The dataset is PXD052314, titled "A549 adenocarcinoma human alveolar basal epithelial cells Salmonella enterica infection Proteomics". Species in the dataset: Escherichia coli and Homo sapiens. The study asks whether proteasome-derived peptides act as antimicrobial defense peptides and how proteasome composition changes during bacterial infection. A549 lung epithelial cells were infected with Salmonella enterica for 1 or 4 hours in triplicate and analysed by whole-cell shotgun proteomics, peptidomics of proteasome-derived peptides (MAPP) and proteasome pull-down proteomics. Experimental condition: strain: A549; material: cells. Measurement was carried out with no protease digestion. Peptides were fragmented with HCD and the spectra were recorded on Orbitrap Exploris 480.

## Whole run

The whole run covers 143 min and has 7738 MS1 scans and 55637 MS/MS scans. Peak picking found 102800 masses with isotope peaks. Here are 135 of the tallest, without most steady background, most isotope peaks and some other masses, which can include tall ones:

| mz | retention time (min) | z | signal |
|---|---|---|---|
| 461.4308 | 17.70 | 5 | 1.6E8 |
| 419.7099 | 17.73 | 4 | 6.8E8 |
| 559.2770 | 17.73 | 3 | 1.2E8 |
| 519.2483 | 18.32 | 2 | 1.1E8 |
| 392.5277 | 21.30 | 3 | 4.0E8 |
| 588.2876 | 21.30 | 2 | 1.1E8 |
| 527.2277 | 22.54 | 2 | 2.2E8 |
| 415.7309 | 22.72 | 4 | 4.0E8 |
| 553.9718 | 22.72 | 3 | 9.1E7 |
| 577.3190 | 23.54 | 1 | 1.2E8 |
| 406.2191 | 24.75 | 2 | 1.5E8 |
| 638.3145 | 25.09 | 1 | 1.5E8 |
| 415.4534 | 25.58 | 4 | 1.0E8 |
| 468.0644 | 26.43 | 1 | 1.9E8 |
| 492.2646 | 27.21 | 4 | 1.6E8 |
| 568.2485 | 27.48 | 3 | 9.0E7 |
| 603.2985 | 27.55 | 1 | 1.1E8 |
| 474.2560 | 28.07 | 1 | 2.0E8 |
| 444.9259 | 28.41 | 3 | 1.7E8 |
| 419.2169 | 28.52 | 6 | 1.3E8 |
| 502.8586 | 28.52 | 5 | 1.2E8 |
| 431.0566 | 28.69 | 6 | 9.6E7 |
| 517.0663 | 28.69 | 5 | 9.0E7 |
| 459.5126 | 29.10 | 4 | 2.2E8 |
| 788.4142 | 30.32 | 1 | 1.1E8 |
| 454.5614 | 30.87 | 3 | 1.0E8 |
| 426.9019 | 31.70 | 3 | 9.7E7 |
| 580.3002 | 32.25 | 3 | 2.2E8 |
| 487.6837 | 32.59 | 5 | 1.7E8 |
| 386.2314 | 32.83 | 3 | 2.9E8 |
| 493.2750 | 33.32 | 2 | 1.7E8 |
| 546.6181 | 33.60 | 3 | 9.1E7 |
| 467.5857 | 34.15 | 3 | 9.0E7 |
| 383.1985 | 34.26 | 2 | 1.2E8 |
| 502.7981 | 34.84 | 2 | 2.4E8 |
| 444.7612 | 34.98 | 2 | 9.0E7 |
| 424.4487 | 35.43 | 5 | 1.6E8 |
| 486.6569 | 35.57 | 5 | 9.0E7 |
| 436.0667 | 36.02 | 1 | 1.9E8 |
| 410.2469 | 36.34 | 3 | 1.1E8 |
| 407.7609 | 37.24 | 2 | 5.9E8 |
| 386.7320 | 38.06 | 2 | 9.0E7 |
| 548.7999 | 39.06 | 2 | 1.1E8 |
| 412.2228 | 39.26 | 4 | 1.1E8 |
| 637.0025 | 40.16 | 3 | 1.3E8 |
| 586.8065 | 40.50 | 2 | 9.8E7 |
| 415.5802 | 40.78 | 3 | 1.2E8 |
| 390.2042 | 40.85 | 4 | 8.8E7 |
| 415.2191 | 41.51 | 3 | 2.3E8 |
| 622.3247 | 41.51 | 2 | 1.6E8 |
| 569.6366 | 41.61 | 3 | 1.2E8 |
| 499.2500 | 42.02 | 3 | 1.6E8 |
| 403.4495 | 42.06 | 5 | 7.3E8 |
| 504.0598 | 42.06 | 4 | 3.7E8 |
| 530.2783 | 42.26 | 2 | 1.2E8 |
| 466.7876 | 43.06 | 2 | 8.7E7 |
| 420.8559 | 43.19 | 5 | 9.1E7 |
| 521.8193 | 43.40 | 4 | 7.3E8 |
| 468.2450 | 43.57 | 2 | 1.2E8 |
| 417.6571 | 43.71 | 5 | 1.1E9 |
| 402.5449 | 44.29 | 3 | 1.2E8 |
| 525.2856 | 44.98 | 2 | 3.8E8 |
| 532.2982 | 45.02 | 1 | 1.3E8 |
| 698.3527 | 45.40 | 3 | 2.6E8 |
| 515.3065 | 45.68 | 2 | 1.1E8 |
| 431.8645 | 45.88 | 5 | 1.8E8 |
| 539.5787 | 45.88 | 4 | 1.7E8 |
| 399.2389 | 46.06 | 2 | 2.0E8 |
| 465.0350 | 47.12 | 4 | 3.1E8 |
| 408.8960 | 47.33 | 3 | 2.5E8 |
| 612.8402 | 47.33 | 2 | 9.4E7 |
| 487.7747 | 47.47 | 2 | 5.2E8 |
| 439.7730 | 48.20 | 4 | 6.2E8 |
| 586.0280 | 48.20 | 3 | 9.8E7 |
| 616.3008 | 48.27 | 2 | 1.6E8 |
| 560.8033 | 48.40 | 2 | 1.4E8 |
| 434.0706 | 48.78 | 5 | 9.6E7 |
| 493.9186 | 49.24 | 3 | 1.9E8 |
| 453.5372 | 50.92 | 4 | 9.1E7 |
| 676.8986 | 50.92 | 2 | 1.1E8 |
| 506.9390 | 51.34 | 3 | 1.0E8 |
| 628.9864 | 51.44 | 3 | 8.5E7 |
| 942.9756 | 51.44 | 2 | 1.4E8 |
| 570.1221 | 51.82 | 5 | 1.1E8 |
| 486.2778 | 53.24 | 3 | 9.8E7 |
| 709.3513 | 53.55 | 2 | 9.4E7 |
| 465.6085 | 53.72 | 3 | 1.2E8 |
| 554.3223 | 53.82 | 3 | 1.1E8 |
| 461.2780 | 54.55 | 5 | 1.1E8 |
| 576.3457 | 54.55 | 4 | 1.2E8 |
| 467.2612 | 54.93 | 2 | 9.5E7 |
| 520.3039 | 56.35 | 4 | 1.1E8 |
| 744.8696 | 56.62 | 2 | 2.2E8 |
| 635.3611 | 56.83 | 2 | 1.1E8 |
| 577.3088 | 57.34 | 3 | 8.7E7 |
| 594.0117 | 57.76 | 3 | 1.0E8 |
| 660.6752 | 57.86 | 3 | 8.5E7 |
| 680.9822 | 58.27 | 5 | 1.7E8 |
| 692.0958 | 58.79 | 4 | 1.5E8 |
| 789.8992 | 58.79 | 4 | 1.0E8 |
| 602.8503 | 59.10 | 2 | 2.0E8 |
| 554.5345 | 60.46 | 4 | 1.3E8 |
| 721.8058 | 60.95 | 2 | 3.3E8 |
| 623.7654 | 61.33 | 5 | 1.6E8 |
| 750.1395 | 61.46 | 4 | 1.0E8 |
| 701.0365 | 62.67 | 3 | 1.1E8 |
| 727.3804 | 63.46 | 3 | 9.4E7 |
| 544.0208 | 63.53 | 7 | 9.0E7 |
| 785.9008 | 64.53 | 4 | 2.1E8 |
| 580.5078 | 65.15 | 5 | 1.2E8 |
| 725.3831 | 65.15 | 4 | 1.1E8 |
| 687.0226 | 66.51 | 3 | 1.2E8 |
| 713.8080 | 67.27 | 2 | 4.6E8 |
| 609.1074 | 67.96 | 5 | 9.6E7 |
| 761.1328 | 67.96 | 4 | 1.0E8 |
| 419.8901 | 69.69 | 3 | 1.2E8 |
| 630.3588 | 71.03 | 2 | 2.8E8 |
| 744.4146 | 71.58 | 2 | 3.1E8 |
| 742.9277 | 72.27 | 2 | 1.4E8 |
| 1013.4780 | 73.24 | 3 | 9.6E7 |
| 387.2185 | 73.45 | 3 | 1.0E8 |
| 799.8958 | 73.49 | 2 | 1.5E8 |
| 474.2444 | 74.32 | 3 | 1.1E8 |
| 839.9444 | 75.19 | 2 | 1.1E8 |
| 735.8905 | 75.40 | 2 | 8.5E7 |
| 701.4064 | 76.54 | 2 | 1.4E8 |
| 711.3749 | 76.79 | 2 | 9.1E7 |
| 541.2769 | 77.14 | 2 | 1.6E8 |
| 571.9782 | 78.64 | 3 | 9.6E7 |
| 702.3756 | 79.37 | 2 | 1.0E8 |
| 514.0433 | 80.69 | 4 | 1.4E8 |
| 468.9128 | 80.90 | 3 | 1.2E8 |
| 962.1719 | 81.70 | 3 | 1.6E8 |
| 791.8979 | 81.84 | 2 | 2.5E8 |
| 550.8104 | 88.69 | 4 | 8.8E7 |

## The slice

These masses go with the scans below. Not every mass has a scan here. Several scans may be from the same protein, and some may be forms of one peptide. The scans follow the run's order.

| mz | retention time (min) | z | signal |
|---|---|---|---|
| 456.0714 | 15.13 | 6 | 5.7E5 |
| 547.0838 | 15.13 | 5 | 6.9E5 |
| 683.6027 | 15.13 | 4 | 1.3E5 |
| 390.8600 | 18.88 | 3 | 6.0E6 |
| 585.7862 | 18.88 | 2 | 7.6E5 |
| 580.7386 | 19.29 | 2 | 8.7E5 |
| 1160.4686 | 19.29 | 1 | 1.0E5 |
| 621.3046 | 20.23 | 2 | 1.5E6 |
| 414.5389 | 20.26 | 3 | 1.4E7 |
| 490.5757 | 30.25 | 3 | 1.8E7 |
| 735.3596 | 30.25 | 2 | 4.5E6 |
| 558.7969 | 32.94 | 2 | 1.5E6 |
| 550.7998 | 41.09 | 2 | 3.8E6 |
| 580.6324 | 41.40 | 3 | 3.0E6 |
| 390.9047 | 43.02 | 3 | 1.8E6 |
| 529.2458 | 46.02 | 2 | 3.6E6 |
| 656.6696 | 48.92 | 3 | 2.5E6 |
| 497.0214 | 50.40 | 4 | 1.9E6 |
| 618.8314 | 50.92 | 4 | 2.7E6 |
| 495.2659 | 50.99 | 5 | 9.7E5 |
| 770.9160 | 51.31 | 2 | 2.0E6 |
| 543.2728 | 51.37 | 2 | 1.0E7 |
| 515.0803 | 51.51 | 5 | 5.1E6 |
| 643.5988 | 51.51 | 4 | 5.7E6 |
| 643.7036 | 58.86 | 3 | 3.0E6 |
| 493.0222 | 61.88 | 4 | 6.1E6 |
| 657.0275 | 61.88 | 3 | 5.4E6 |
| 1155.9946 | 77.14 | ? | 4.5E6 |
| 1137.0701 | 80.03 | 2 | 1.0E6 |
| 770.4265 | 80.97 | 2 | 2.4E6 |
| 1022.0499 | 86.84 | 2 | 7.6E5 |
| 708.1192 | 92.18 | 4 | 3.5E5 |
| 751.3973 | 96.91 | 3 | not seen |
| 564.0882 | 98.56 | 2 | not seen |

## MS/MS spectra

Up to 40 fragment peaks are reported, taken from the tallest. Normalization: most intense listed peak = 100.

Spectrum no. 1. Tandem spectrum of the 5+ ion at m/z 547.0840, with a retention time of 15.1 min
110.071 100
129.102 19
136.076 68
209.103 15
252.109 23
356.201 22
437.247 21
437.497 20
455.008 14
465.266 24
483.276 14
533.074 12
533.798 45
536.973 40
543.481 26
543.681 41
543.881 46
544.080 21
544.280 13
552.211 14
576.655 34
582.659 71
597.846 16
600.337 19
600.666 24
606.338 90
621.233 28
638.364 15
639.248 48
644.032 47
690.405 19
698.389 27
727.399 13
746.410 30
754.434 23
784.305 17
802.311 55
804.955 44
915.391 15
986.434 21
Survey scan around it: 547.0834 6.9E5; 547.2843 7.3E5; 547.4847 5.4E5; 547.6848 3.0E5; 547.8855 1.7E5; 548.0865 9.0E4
Assigned peaks:
110.07 H immonium
606.34 y_16(3+)
582.66 y_15(3+)
136.08 Y immonium
802.31 b_7
639.25 b_6
644.03 y_17(3+)
543.88 precursor-NH3(5+) isotope
533.80 y_9(2+)
804.96 y_14(2+)
543.68 precursor-NH3(5+)
536.97 y_14(3+)
746.41 y_20(3+)
621.23 b_6-H2O
698.39 y_18(3+)
543.48 precursor-H2O(5+)
465.27 y_8(2+)
754.43 y_13(2+)
252.11 b_2
356.20 y_9(3+)
544.08 precursor-NH3(5+) 2nd isotope
986.43 b_9
690.41 y_12(2+)
784.31 b_7-H2O
597.85 y_10(2+)
209.10 int. AH
915.39 b_8
552.21 b_5
544.28 precursor-NH3(5+) 3rd isotope
727.40 y_19(3+)
What it could be:
  HNNEGSYLAHTQGKKHQTNLARRA (99%)

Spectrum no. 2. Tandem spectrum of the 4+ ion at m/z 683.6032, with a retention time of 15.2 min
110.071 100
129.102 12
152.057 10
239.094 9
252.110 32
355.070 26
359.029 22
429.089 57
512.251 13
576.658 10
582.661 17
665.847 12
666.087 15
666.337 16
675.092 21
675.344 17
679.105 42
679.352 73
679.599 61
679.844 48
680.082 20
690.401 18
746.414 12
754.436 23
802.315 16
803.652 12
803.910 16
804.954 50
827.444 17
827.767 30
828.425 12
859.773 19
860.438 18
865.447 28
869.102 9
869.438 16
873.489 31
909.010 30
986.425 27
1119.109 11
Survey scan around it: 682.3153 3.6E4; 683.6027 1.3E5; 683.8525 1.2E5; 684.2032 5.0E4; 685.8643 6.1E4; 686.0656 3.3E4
Same neutral mass as scan 1, in a different charge state and at about the same time. The peaks in common include scan 1's b_2, b_7, b_9, y_12(2+), y_13(2+), y_14(2+), y_15(3+) and y_20(3+).
Assigned peaks:
110.07 H immonium
679.35 precursor-NH3(4+)
679.60 precursor-NH3(4+) isotope
804.95 y_14(2+)
679.84 precursor-NH3(4+) 2nd isotope
679.11 precursor-H2O(4+)
252.11 b_2
873.49 y_15(2+)
909.01 y_16(2+)
865.45 y_23(3+)
986.43 b_9
754.44 y_13(2+)
690.40 y_12(2+)
827.44 y_22(3+)
582.66 y_15(3+)
802.32 b_7
746.41 y_20(3+)
1119.11 y_20(2+)
239.09 b_4-H2O(2+)
What it could be:
  HNNEGSYLAHTQGKKHQTNLARRA (90%)

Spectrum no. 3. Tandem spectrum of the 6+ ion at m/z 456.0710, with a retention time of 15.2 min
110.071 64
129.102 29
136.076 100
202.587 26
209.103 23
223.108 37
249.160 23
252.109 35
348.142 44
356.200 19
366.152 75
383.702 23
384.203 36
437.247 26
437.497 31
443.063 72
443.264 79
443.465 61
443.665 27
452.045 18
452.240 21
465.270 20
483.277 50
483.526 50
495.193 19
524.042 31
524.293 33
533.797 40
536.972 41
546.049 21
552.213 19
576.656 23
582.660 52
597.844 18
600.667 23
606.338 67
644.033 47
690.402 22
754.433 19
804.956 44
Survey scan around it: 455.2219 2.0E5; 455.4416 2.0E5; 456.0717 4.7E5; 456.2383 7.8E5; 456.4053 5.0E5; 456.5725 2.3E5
Same neutral mass as scan 1, at another charge and at about the same time. Recurring here: scan 1's y_10(2+), y_12(2+), y_13(2+), y_14(2+), y_14(3+), y_15(3+), y_16(3+) and y_17(3+).
Assigned peaks:
136.08 Y immonium
366.15 b_3
606.34 y_16(3+)
110.07 H immonium
582.66 y_15(3+)
644.03 y_17(3+)
348.14 b_3-H2O
804.96 y_14(2+)
536.97 y_14(3+)
533.80 y_9(2+)
252.11 b_2
209.10 int. AH
690.40 y_12(2+)
465.27 y_8(2+)
754.43 y_13(2+)
356.20 y_9(3+)
495.19 b_4
552.21 b_5
597.84 y_10(2+)
What it could be:
  HNNEGSYLAHTQGKKHQTNLARRA (99%)

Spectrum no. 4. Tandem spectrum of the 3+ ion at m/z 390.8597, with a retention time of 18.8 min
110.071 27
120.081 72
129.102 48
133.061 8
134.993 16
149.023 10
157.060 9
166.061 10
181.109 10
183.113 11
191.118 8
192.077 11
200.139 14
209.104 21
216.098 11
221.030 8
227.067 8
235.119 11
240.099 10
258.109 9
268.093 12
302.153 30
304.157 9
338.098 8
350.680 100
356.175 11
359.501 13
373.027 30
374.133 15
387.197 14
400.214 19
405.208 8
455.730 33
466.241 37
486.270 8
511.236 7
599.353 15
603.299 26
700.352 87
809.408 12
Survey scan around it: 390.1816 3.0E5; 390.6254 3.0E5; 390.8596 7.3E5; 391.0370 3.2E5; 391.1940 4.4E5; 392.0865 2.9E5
Assigned peaks:
350.68 y_5(2+)
700.35 y_5
466.24 y_3
455.73 y_7-NH3(2+)
302.15 y_4(2+)
110.07 H immonium
603.30 y_4
400.21 y_6(2+)
216.10 a_2
235.12 int. PH
240.10 int. EQ-H2O
258.11 int. EQ
227.07 b_2-NH3
What it could be:
  NEQVPHYRQ (99%)

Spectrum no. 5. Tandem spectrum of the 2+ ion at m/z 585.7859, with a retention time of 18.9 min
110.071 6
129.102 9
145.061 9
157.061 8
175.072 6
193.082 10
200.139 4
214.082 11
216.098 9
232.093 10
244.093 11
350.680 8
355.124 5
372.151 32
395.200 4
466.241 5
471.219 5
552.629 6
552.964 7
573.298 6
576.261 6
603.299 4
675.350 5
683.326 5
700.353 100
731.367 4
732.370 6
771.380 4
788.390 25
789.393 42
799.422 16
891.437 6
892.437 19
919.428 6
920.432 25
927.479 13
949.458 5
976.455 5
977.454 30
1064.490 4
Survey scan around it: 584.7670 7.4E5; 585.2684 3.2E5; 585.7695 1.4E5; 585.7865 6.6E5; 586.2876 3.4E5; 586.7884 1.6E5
The same neutral mass as scan 4, at another charge and at about the same time. Recurring here: that scan's y_3, y_4, y_5 and y_5(2+).
Assigned peaks:
700.35 y_5
372.15 b_3
799.42 y_6
927.48 y_7
244.09 b_2
216.10 a_2
350.68 y_5(2+)
110.07 H immonium
471.22 b_4
683.33 y_5-NH3
355.12 b_3-NH3
466.24 y_3
603.30 y_4
What it could be:
  NEQVPHYRQ (99%)

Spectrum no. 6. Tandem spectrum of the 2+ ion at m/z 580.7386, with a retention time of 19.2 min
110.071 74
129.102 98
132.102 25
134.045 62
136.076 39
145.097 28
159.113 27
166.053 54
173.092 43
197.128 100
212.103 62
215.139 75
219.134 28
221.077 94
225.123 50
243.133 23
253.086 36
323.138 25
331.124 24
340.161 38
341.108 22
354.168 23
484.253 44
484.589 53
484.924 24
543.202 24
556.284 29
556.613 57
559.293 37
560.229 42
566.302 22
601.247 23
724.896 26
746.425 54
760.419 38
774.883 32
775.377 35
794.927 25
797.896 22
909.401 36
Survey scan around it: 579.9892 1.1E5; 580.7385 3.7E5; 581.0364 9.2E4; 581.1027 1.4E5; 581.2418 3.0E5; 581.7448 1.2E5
Assigned peaks:
221.08 y_2
215.14 a_2
134.05 y_1
225.12 b_2-H2O
560.23 y_5
340.16 int. PNQ
543.20 y_5-NH3
331.12 y_3-H2O
601.25 b_5
354.17 b_3-H2O
243.13 b_2
What it could be:
  ELEDNPNQSD (90%)

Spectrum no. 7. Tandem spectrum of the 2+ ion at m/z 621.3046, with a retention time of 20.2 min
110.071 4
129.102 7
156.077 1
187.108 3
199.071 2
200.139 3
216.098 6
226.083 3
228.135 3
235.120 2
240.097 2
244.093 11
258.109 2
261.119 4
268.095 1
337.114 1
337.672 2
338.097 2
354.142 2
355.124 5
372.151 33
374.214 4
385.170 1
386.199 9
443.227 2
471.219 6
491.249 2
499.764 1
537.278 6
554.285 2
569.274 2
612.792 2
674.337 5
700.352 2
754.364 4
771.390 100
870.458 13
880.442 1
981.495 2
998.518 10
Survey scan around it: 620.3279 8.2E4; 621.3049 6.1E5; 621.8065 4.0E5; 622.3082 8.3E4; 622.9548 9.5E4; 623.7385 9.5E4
Against scan 4, the neutral mass is about 71.04 Da heavier. Moved by the same mass, divided by the ion's charge: that scan's y_3 to 537.28 (y_4 here), y_4 to 674.34 (y_5 here), y_4(2+) to 337.67 (y_5(2+) here), y_5 to 771.39 (y_6 here), y_5(2+) to 386.20 (y_6(2+) here).
Assigned peaks:
771.39 y_6
372.15 b_3
870.46 y_7
244.09 b_2
998.52 y_8
386.20 y_6(2+)
537.28 y_4
216.10 a_2
471.22 b_4
674.34 y_5
355.12 b_3-NH3
754.36 y_6-NH3
110.07 H immonium
374.21 y_3
200.14 int. QV-CO
228.14 int. QV
226.08 b_2-H2O
554.29 int. PHYR
981.50 y_8-NH3
491.25 y_8-NH3(2+)
258.11 int. EQ
354.14 b_3-H2O
235.12 int. PH
612.79 precursor-NH3(2+)
337.67 y_5(2+)
443.23 a_4
240.10 int. EQ-H2O
499.76 y_8(2+)
What it could be:
  NEQVPHYRQA (99%)

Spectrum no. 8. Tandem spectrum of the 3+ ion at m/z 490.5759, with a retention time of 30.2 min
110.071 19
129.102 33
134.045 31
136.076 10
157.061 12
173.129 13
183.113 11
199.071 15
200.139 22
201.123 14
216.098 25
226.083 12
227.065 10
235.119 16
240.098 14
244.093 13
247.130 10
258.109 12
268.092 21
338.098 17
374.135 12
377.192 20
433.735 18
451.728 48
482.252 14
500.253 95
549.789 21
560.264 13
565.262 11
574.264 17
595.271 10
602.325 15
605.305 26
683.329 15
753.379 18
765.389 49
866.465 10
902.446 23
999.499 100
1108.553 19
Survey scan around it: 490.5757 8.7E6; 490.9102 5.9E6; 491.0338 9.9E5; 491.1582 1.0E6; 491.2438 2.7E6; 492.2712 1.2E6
Compared with scan 7, this peptide measures about 228.11 Da heavier. The peaks in common include scan 7's b_2. Shifted by that mass, divided by the ion's charge: that scan's y_3 to 602.33 (y_5 here), y_4 to 765.39 (y_6 here), y_5 to 902.45 (y_7 here), y_5(2+) to 451.73 (y_7(2+) here), y_6 to 999.50 (y_8 here).
Assigned peaks:
999.50 y_8
500.25 y_8(2+)
765.39 y_6
451.73 y_7(2+)
134.05 y_1
605.31 y_10-NH3(2+)
216.10 a_2
902.45 y_7
549.79 y_9(2+)
110.07 H immonium
753.38 int. PHYRQA
235.12 int. PH
602.33 y_5
240.10 int. EQ-H2O
244.09 b_2
226.08 b_2-H2O
258.11 int. EQ
227.07 b_2-NH3
247.13 y_2
136.08 Y immonium
What it could be:
  NEQVPHYRQALD (99%)

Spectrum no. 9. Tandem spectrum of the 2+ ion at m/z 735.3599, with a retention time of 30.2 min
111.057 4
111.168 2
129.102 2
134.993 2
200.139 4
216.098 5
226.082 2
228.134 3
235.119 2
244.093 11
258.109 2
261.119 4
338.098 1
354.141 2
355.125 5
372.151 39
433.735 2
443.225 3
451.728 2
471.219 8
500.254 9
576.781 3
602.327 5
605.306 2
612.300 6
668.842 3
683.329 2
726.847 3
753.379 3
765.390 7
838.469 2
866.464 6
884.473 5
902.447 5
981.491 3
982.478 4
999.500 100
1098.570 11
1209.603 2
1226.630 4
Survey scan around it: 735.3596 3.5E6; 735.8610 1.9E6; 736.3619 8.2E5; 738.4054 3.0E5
Same neutral mass as scan 8, at another charge and at about the same time. Shared peaks include scan 8's b_2, y_5, y_6, y_7, y_7(2+), y_8 and y_8(2+).
Assigned peaks:
999.50 y_8
372.15 b_3
244.09 b_2
1098.57 y_9
500.25 y_8(2+)
471.22 b_4
765.39 y_6
612.30 b_10(2+)
902.45 y_7
216.10 a_2
602.33 y_5
355.13 b_3-NH3
1226.63 y_10
982.48 y_8-NH3
200.14 int. QV-CO
753.38 int. PHYRQA
726.85 precursor-NH3(2+)
228.13 int. QV
668.84 b_11(2+)
576.78 b_9(2+)
981.49 y_8-H2O
443.23 a_4
226.08 b_2-H2O
354.14 b_3-H2O
605.31 y_10-NH3(2+)
235.12 int. PH
451.73 y_7(2+)
1209.60 y_10-NH3
258.11 int. EQ
What it could be:
  NEQVPHYRQALD (99%)

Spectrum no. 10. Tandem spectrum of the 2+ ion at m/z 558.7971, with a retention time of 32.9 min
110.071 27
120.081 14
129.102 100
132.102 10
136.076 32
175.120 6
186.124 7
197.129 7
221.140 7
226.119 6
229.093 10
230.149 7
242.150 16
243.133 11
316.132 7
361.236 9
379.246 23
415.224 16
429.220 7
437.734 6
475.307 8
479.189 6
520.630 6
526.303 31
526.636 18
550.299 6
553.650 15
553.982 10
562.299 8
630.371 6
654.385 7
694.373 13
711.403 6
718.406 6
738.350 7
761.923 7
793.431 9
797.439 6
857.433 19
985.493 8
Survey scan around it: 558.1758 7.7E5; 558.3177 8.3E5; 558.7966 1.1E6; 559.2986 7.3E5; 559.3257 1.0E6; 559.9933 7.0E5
Assigned peaks:
136.08 Y immonium
110.07 H immonium
379.25 b_3
857.43 b_7
242.15 y_2-H2O
694.37 b_6
243.13 y_2-NH3
132.10 y_1
793.43 b_7-CH4SO
361.24 b_3-H2O
985.49 b_8
738.35 y_6
429.22 b_7(2+)
316.13 int. PM(ox)A
630.37 b_6-CH4SO
What it could be:
  KIHPM(ox)AYQL (99%)

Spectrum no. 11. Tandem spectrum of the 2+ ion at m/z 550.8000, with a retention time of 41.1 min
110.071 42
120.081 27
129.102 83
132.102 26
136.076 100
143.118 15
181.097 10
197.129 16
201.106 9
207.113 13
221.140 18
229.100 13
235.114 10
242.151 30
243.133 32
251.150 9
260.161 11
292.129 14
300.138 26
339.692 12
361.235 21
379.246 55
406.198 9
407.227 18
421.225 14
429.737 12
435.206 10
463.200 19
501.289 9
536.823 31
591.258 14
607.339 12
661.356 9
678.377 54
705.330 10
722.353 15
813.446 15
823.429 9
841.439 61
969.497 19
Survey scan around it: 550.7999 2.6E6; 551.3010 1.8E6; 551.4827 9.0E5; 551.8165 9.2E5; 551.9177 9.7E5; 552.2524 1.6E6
Against scan 10, this peptide measures about 15.99 Da lighter. Recurring here: scan 10's b_3 and y_1. Shifted by that mass, divided by the ion's charge: that scan's b_6 to 678.38, b_7 to 841.44, b_7(2+) to 421.23, b_8 to 969.50, y_6 to 722.35.
Assigned peaks:
136.08 Y immonium
841.44 b_7
379.25 b_3
678.38 b_6
110.07 H immonium
243.13 y_2-NH3
242.15 y_2-H2O
132.10 y_1
300.14 int. PMA
361.24 b_3-H2O
969.50 b_8
463.20 int. PMAY
813.45 a_7
722.35 y_6
292.13 int. YQ
421.23 b_7(2+)
591.26 int. PMAYQ
229.10 int. PM
607.34 b_5
339.69 b_6(2+)
260.16 y_2
705.33 y_6-NH3
823.43 b_7-H2O
661.36 b_6-NH3
406.20 y_3-NH3
251.15 int. IH
201.11 int. PM-CO
What it could be:
  KIHPMAYQL (99%)

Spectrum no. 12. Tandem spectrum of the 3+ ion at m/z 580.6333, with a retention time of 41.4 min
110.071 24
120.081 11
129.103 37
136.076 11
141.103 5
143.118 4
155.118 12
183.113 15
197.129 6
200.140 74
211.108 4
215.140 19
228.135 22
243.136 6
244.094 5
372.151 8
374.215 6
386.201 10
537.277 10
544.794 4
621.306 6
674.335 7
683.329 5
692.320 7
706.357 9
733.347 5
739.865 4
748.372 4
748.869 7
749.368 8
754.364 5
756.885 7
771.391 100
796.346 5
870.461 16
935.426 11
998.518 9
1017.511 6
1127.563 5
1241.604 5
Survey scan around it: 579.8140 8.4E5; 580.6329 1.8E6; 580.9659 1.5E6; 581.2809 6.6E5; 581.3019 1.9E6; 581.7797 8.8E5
Against scan 7, the neutral mass is about 498.28 Da heavier. Recurring here: that scan's y_3, y_4, y_5, y_6, y_7 and y_8.
Assigned peaks:
771.39 y_6
200.14 a_2
110.07 H immonium
228.14 b_2
215.14 int. LT
870.46 y_7
136.08 Y immonium
386.20 b_4
537.28 y_4
706.36 y_12(2+)
998.52 y_8
749.37 y_13-NH3(2+) 2nd isotope
372.15 int. NEQ
748.87 y_13-NH3(2+) isotope
674.34 y_5
756.89 y_13(2+)
621.31 y_10(2+)
374.22 y_3
197.13 int. VP
244.09 int. NE
1127.56 y_9
1241.60 y_10
754.36 y_6-NH3
211.11 b_2-NH3
748.37 y_13-NH3(2+)
What it could be:
  NLTGLNEQVPHYRQA (99%)

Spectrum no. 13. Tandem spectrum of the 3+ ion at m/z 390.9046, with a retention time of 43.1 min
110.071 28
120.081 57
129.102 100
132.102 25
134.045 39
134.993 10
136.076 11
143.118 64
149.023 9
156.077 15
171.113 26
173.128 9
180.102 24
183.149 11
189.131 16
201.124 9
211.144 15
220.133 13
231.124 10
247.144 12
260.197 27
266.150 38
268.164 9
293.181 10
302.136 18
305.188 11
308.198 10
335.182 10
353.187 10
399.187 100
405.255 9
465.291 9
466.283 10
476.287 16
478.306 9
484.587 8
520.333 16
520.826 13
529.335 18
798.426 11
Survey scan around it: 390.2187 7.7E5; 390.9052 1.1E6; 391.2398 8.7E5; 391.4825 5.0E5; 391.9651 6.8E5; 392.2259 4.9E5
Assigned peaks:
120.08 F immonium
110.07 H immonium
260.20 y_2
132.10 y_1
798.43 b_7
335.18 b_3-H2O
466.28 b_4
What it could be:
  SKHIFNAIKI (99%)

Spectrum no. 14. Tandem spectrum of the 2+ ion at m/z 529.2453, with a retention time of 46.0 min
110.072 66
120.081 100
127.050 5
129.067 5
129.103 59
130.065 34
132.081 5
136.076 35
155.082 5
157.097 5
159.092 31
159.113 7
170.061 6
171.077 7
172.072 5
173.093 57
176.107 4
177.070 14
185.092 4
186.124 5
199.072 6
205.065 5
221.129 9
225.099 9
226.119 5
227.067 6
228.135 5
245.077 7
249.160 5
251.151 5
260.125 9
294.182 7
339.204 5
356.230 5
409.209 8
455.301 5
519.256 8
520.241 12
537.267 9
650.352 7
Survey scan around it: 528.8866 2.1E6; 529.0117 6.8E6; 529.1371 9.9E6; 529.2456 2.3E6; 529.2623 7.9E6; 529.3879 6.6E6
Assigned peaks:
120.08 F immonium
136.08 Y immonium
520.24 precursor-H2O(2+)
537.27 y_4
409.21 y_3
519.26 y_4-H2O
650.35 y_5
294.18 y_2
245.08 b_2
227.07 b_2-H2O
What it could be:
  EDYIQDKF (99%)

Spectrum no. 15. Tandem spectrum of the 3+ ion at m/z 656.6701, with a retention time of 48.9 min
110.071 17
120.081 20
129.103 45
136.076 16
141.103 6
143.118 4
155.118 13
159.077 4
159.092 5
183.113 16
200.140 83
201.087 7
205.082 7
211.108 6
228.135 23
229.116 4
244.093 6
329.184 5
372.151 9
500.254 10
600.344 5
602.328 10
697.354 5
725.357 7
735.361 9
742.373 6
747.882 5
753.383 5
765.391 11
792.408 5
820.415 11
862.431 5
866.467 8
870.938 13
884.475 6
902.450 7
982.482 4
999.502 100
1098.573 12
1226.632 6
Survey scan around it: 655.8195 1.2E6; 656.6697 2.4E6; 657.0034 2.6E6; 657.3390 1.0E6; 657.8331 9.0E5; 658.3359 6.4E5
Against scan 12, this peptide measures about 228.11 Da heavier. The peaks in common include scan 12's b_2. Moved by the same mass: scan 12's y_3 to 602.33 (y_5 here), y_4 to 765.39 (y_6 here), y_5 to 902.45 (y_7 here), y_6 to 999.50 (y_8 here), y_7 to 1098.57 (y_9 here).
Assigned peaks:
999.50 y_8
200.14 a_2
228.14 b_2
110.07 H immonium
136.08 Y immonium
870.94 y_15(2+)
1098.57 y_9
765.39 y_6
820.42 y_14(2+)
500.25 y_8(2+)
602.33 y_5
735.36 y_12(2+)
372.15 int. NEQ
902.45 y_7
742.37 b_7
1226.63 y_10
244.09 int. NE
211.11 b_2-NH3
862.43 y_15-NH3(2+)
329.18 b_3
753.38 b_13-NH3(2+)
159.08 int. TG
229.12 y_2-H2O
982.48 y_8-NH3
What it could be:
  NLTGLNEQVPHYRQALD (99%)

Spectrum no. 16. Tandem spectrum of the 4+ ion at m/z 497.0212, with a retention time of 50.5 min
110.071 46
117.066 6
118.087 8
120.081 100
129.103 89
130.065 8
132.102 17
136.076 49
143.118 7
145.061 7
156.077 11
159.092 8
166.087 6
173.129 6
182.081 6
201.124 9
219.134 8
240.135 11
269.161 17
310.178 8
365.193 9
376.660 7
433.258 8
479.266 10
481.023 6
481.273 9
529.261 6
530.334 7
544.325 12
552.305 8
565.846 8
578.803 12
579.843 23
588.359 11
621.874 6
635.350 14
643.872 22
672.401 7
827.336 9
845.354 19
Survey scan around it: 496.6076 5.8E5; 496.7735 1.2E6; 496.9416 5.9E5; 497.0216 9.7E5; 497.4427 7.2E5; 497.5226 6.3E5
Assigned peaks:
136.08 Y immonium
579.84 b_10(2+)
643.87 b_11(2+)
544.33 b_9(2+)
479.27 b_8-NH3(2+)
481.27 precursor-CH4SO(4+) isotope
433.26 b_3
310.18 y_2
552.31 y_4
182.08 y_1
481.02 precursor-CH4SO(4+)
What it could be:
  RYILTNRGIAQM(ox)LEKY (90%)

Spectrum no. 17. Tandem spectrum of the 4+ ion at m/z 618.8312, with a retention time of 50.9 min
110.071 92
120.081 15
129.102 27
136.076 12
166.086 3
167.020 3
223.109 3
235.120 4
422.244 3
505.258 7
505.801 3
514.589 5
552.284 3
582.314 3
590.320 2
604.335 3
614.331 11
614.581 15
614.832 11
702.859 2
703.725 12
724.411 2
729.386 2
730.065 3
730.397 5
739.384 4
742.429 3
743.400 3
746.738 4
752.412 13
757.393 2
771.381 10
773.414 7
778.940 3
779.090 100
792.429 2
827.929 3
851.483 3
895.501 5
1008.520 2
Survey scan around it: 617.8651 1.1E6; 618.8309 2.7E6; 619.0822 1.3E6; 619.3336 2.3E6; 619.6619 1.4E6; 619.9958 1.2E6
Assigned peaks:
779.09 y_19(3+)
110.07 H immonium
120.08 F immonium
614.58 precursor-NH3(4+)
752.41 y_6
703.73 y_17(3+)
136.08 Y immonium
614.83 precursor-NH3(4+) isotope
614.33 precursor-H2O(4+)
895.50 y_15(2+)
235.12 b_2
746.74 y_18(3+)
166.09 y_1
851.48 y_7
223.11 y_2
What it could be:
  HPEYRPKRPANQFVPRLYGF (90%)

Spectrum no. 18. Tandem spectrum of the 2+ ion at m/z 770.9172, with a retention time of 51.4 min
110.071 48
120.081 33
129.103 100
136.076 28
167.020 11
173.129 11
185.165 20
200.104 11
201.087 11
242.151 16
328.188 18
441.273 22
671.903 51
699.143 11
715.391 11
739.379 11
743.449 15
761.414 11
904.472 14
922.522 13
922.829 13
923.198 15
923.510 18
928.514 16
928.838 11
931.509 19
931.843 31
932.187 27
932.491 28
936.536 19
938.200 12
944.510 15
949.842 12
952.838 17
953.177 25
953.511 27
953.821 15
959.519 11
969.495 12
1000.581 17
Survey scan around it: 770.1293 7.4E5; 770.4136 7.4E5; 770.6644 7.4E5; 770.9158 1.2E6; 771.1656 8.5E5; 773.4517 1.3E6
Assigned peaks:
110.07 H immonium
136.08 Y immonium
969.50 b_8
201.09 y_2-NH3
200.10 y_2-H2O
What it could be:
  KIHPMAYQLQLQA (60%)

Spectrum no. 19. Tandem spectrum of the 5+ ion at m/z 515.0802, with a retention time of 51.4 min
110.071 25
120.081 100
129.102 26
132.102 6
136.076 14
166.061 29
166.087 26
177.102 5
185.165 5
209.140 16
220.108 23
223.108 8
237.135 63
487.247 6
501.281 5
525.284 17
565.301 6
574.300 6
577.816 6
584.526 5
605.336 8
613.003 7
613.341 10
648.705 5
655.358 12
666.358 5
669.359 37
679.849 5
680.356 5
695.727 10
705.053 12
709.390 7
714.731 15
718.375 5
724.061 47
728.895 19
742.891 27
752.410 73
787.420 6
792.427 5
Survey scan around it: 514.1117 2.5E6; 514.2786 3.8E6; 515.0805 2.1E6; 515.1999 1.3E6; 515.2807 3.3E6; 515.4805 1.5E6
Against scan 17, the neutral mass is about 99.07 Da heavier. The peaks in common include scan 17's y_1, y_2 and y_6.
Assigned peaks:
120.08 F immonium
752.41 y_6
237.14 b_2
166.09 y_1
110.07 H immonium
525.28 b_13(3+)
209.14 a_2
136.08 Y immonium
655.36 y_5
223.11 y_2
787.42 b_13(2+)
What it could be:
  VHPEYRPKRPANQFVPRLYGF (90%)

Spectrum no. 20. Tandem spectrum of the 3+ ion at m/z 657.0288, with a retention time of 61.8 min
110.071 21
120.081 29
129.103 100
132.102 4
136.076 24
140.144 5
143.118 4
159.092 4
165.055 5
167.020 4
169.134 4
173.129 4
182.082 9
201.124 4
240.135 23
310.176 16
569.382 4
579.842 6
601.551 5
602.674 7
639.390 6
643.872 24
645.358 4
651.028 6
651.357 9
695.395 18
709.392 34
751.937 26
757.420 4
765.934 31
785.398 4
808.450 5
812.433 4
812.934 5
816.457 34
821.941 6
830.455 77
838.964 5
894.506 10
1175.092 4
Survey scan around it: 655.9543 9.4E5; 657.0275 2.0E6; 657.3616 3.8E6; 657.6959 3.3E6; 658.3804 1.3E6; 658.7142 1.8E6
Against scan 16, this peptide measures about 15.99 Da lighter. Recurring here: scan 16's b_10(2+), b_11(2+), y_1 and y_2.
Assigned peaks:
830.46 b_14(2+)
709.39 b_12(2+)
816.46 y_14-H2O(2+)
765.93 b_13(2+)
136.08 Y immonium
643.87 b_11(2+)
310.18 y_2
894.51 b_15(2+)
182.08 y_1
651.36 precursor-NH3(3+)
579.84 b_10(2+)
651.03 precursor-H2O(3+)
821.94 b_14-NH3(2+)
757.42 b_13-NH3(2+)
What it could be:
  RYILTNRGIAQMLEKY (90%)

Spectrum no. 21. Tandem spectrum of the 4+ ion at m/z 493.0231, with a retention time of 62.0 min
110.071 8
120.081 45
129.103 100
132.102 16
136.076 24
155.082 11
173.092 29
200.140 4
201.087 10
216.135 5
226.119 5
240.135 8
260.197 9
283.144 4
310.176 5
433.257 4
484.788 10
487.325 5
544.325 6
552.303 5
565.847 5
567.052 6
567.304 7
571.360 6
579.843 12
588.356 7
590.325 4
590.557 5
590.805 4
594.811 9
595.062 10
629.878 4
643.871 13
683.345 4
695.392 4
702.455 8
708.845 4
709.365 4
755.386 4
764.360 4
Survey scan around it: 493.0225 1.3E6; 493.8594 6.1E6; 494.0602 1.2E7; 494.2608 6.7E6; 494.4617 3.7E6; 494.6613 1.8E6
Same neutral mass as scan 20, at another charge and at about the same time. Recurring here: scan 20's b_10(2+), b_11(2+) and y_2.
Assigned peaks:
136.08 Y immonium
643.87 b_11(2+)
579.84 b_10(2+)
544.33 b_9(2+)
310.18 y_2
552.30 y_4
433.26 b_3
683.35 y_5
What it could be:
  RYILTNRGIAQMLEKY (90%)

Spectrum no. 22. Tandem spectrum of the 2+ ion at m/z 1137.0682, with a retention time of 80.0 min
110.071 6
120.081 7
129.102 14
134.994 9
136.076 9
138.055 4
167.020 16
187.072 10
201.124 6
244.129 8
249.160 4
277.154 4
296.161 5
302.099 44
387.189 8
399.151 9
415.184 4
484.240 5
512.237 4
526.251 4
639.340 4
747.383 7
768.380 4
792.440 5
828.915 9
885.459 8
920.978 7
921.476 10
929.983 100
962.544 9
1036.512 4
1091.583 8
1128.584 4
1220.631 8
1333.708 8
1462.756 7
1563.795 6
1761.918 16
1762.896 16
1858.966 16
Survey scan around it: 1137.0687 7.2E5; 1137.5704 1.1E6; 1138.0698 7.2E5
Assigned peaks:
929.98 y_17(2+)
302.10 b_3
1858.97 y_17
1761.92 y_16
187.07 b_2
921.48 y_17-NH3(2+)
962.54 y_9
136.08 Y immonium
1220.63 y_11
387.19 a_4
1333.71 y_12
1091.58 y_10
1462.76 y_13
920.98 y_17-H2O(2+)
1563.80 y_14
792.44 y_7
484.24 a_5
296.16 int. PPT
512.24 b_5
526.25 int. PPTTE
415.18 b_4
249.16 int. YL-CO
639.34 int. PPTTEL
277.15 int. YL
What it could be:
  GEDLPPTTELEEGLRNGVYLA (99%)

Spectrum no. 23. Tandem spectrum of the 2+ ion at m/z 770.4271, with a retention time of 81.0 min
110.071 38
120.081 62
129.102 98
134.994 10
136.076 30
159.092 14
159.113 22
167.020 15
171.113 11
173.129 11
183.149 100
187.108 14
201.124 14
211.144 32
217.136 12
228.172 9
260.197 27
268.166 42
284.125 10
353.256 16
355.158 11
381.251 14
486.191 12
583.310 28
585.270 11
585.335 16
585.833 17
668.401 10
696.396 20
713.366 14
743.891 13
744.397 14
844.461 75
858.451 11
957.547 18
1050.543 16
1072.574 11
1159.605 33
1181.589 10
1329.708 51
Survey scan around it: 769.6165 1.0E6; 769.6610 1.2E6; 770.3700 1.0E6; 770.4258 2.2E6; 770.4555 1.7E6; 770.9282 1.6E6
Assigned peaks:
183.15 a_2
844.46 y_8
1329.71 y_13
268.17 b_3
1159.61 y_11
211.14 b_2
583.31 b_6
260.20 y_2
696.40 b_7
957.55 y_9
353.26 a_4
1050.54 b_11
201.12 int. LS
381.25 b_4
585.27 int. PGEAMV
1072.57 y_10
173.13 int. LS-CO
171.11 int. IG
1181.59 b_12
284.13 int. PGE
668.40 a_7
228.17 int. VK
What it could be:
  PIGLSDIPGEAMVKL (99%)

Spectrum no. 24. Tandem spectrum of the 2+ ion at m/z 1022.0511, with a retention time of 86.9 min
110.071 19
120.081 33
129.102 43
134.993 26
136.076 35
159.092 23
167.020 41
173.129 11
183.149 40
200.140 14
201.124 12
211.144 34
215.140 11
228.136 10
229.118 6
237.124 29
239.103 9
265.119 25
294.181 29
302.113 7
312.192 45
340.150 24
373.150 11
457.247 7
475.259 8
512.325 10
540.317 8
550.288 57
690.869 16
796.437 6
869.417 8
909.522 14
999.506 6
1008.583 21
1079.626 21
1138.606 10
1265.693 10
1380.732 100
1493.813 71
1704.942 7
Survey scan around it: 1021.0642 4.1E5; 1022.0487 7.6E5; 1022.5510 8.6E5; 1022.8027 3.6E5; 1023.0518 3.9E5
Assigned peaks:
1380.73 b_13
1493.81 b_14
550.29 y_5
312.19 int. PIT
183.15 int. IP-CO
136.08 Y immonium
211.14 int. IP
237.12 int. TY-CO
294.18 int. PIT-H2O
265.12 int. TY
340.15 y_3
159.09 W immonium
1008.58 b_10
1079.63 b_11
690.87 b_13(2+)
909.52 b_9
201.12 int. DI-CO
215.14 a_2
373.15 int. AWD
512.33 b_4
1265.69 b_12
239.10 y_2
540.32 b_11(2+)
475.26 int. PITY
302.11 int. WD
229.12 int. DI
What it could be:
  LELRPGSGVVAWDIPITYG (99%)

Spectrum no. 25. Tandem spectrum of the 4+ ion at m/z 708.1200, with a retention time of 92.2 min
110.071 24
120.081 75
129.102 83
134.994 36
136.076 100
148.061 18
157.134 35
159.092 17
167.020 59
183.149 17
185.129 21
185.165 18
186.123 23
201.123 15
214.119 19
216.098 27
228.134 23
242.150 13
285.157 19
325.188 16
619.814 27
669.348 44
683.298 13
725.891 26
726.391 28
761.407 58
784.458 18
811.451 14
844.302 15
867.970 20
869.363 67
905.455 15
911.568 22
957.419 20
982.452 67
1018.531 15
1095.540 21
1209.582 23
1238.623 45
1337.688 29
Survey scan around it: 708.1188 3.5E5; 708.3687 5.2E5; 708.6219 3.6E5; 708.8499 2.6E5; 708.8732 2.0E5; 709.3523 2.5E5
Assigned peaks:
136.08 Y immonium
120.08 F immonium
982.45 b_8
869.36 b_7
761.41 y_13(2+)
1238.62 y_10
669.35 y_11(2+)
157.13 int. AI-CO
1337.69 y_11
726.39 y_12(2+) isotope
619.81 y_10(2+)
725.89 y_12(2+)
228.13 int. LN
186.12 int. NV-CO
1209.58 b_10
1095.54 b_9
185.13 int. AI
867.97 y_15(2+)
285.16 int. NVA
214.12 int. NV
905.46 y_7
1018.53 y_8
683.30 b_5
What it could be:
  KEDFYGEILNVAIVGYLRPEKNFD (90%)

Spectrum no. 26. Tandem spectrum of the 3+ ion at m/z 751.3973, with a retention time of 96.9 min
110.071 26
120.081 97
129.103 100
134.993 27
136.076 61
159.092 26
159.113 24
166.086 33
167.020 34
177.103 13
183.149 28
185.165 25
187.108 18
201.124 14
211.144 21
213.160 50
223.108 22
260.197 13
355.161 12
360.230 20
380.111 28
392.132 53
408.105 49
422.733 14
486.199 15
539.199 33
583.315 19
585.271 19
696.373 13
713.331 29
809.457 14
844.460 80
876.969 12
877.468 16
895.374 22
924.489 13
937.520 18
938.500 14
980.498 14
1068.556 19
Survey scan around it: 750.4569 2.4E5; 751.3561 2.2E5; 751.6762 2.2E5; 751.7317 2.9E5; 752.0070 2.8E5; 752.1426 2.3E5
Relative to scan 23, the neutral mass is about 712.33 Da heavier. The peaks in common include scan 23's y_2 and y_8. Shifted by that mass: scan 23's b_3 to 980.50 (b_9 here).
Assigned peaks:
844.46 y_8
713.33 b_6
422.73 y_8(2+)
980.50 b_9
260.20 y_2
What it could be:
  ENQPMLPIGLSDIPGEAMVKL (60%)

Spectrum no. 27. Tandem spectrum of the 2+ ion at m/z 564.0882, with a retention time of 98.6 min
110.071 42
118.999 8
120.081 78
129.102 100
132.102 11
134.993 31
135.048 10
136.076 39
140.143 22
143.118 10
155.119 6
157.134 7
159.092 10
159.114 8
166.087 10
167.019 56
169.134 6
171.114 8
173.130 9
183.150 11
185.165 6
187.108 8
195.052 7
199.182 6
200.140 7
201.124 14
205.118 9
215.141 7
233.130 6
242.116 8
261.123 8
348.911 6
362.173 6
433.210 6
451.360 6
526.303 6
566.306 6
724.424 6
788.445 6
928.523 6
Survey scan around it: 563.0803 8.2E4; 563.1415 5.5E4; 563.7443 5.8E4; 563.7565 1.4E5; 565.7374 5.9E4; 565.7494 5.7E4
Assigned peaks: no assignments
What it could be: unassigned

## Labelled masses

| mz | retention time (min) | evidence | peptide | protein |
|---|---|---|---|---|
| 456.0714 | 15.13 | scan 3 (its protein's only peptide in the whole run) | HNNEGSYLAHTQGKKHQTNLARRA | SF3A2 (rests on one peptide) |
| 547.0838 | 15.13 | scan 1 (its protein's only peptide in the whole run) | HNNEGSYLAHTQGKKHQTNLARRA | SF3A2 (rests on one peptide) |
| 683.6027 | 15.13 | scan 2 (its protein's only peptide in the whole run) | HNNEGSYLAHTQGKKHQTNLARRA | SF3A2 (rests on one peptide) |
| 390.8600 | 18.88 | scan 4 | NEQVPHYRQ | CSNK2B |
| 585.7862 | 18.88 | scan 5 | NEQVPHYRQ | CSNK2B |
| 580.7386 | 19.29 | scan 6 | ELEDNPNQSD | CSNK2B |
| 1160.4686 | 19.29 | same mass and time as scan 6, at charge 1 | ELEDNPNQSD | CSNK2B |
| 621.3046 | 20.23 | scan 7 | NEQVPHYRQA | CSNK2B |
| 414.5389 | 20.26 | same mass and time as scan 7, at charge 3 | NEQVPHYRQA | CSNK2B |
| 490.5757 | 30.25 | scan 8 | NEQVPHYRQALD | CSNK2B |
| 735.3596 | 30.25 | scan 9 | NEQVPHYRQALD | CSNK2B |
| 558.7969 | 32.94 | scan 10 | KIHPM(ox)AYQL | CSNK2B |
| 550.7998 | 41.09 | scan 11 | KIHPMAYQL | CSNK2B |
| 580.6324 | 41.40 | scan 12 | NLTGLNEQVPHYRQA | CSNK2B |
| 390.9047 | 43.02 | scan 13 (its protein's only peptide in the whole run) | SKHIFNAIKI | RABGEF1 (rests on one peptide) |
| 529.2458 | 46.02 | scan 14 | EDYIQDKF | CSNK2B |
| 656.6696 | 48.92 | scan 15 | NLTGLNEQVPHYRQALD | CSNK2B |
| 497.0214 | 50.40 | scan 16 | RYILTNRGIAQM(ox)LEKY | CSNK2B |
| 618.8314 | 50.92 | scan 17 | HPEYRPKRPANQFVPRLYGF | CSNK2B |
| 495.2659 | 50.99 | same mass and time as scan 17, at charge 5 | HPEYRPKRPANQFVPRLYGF | CSNK2B |
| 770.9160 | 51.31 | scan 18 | KIHPMAYQLQLQA (uncertain) | CSNK2B, if the peptide is right |
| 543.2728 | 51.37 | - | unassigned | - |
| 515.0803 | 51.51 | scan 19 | VHPEYRPKRPANQFVPRLYGF | CSNK2B |
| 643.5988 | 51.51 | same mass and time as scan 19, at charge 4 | VHPEYRPKRPANQFVPRLYGF | CSNK2B |
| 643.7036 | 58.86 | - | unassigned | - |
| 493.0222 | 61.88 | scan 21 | RYILTNRGIAQMLEKY | CSNK2B |
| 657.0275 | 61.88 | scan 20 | RYILTNRGIAQMLEKY | CSNK2B |
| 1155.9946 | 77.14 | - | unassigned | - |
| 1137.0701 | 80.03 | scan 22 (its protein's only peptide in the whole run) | GEDLPPTTELEEGLRNGVYLA | IQGAP1 (rests on one peptide) |
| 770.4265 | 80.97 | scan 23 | PIGLSDIPGEAMVKL | CSNK2B |
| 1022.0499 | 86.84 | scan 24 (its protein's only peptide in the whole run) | LELRPGSGVVAWDIPITYG | HCFC1 (rests on one peptide) |
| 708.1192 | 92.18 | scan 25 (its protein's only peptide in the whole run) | KEDFYGEILNVAIVGYLRPEKNFD | RFK (rests on one peptide) |
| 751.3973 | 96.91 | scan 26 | ENQPMLPIGLSDIPGEAMVKL (uncertain) | CSNK2B, if the peptide is right |
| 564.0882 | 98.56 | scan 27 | unassigned | - |

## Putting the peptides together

- Scans 4, 5, 6, 7, 8, 9, 10, 11, 12, 14, 15, 16, 17, 19, 20, 21 and 23: 12 peptides of Casein kinase II subunit beta (CSNK2B, P67870). These scans cover residues 27-51, 61-70, 86-101, 121-135 and 170-199 of its 215 residues. Scans 18 and 26 may belong here too.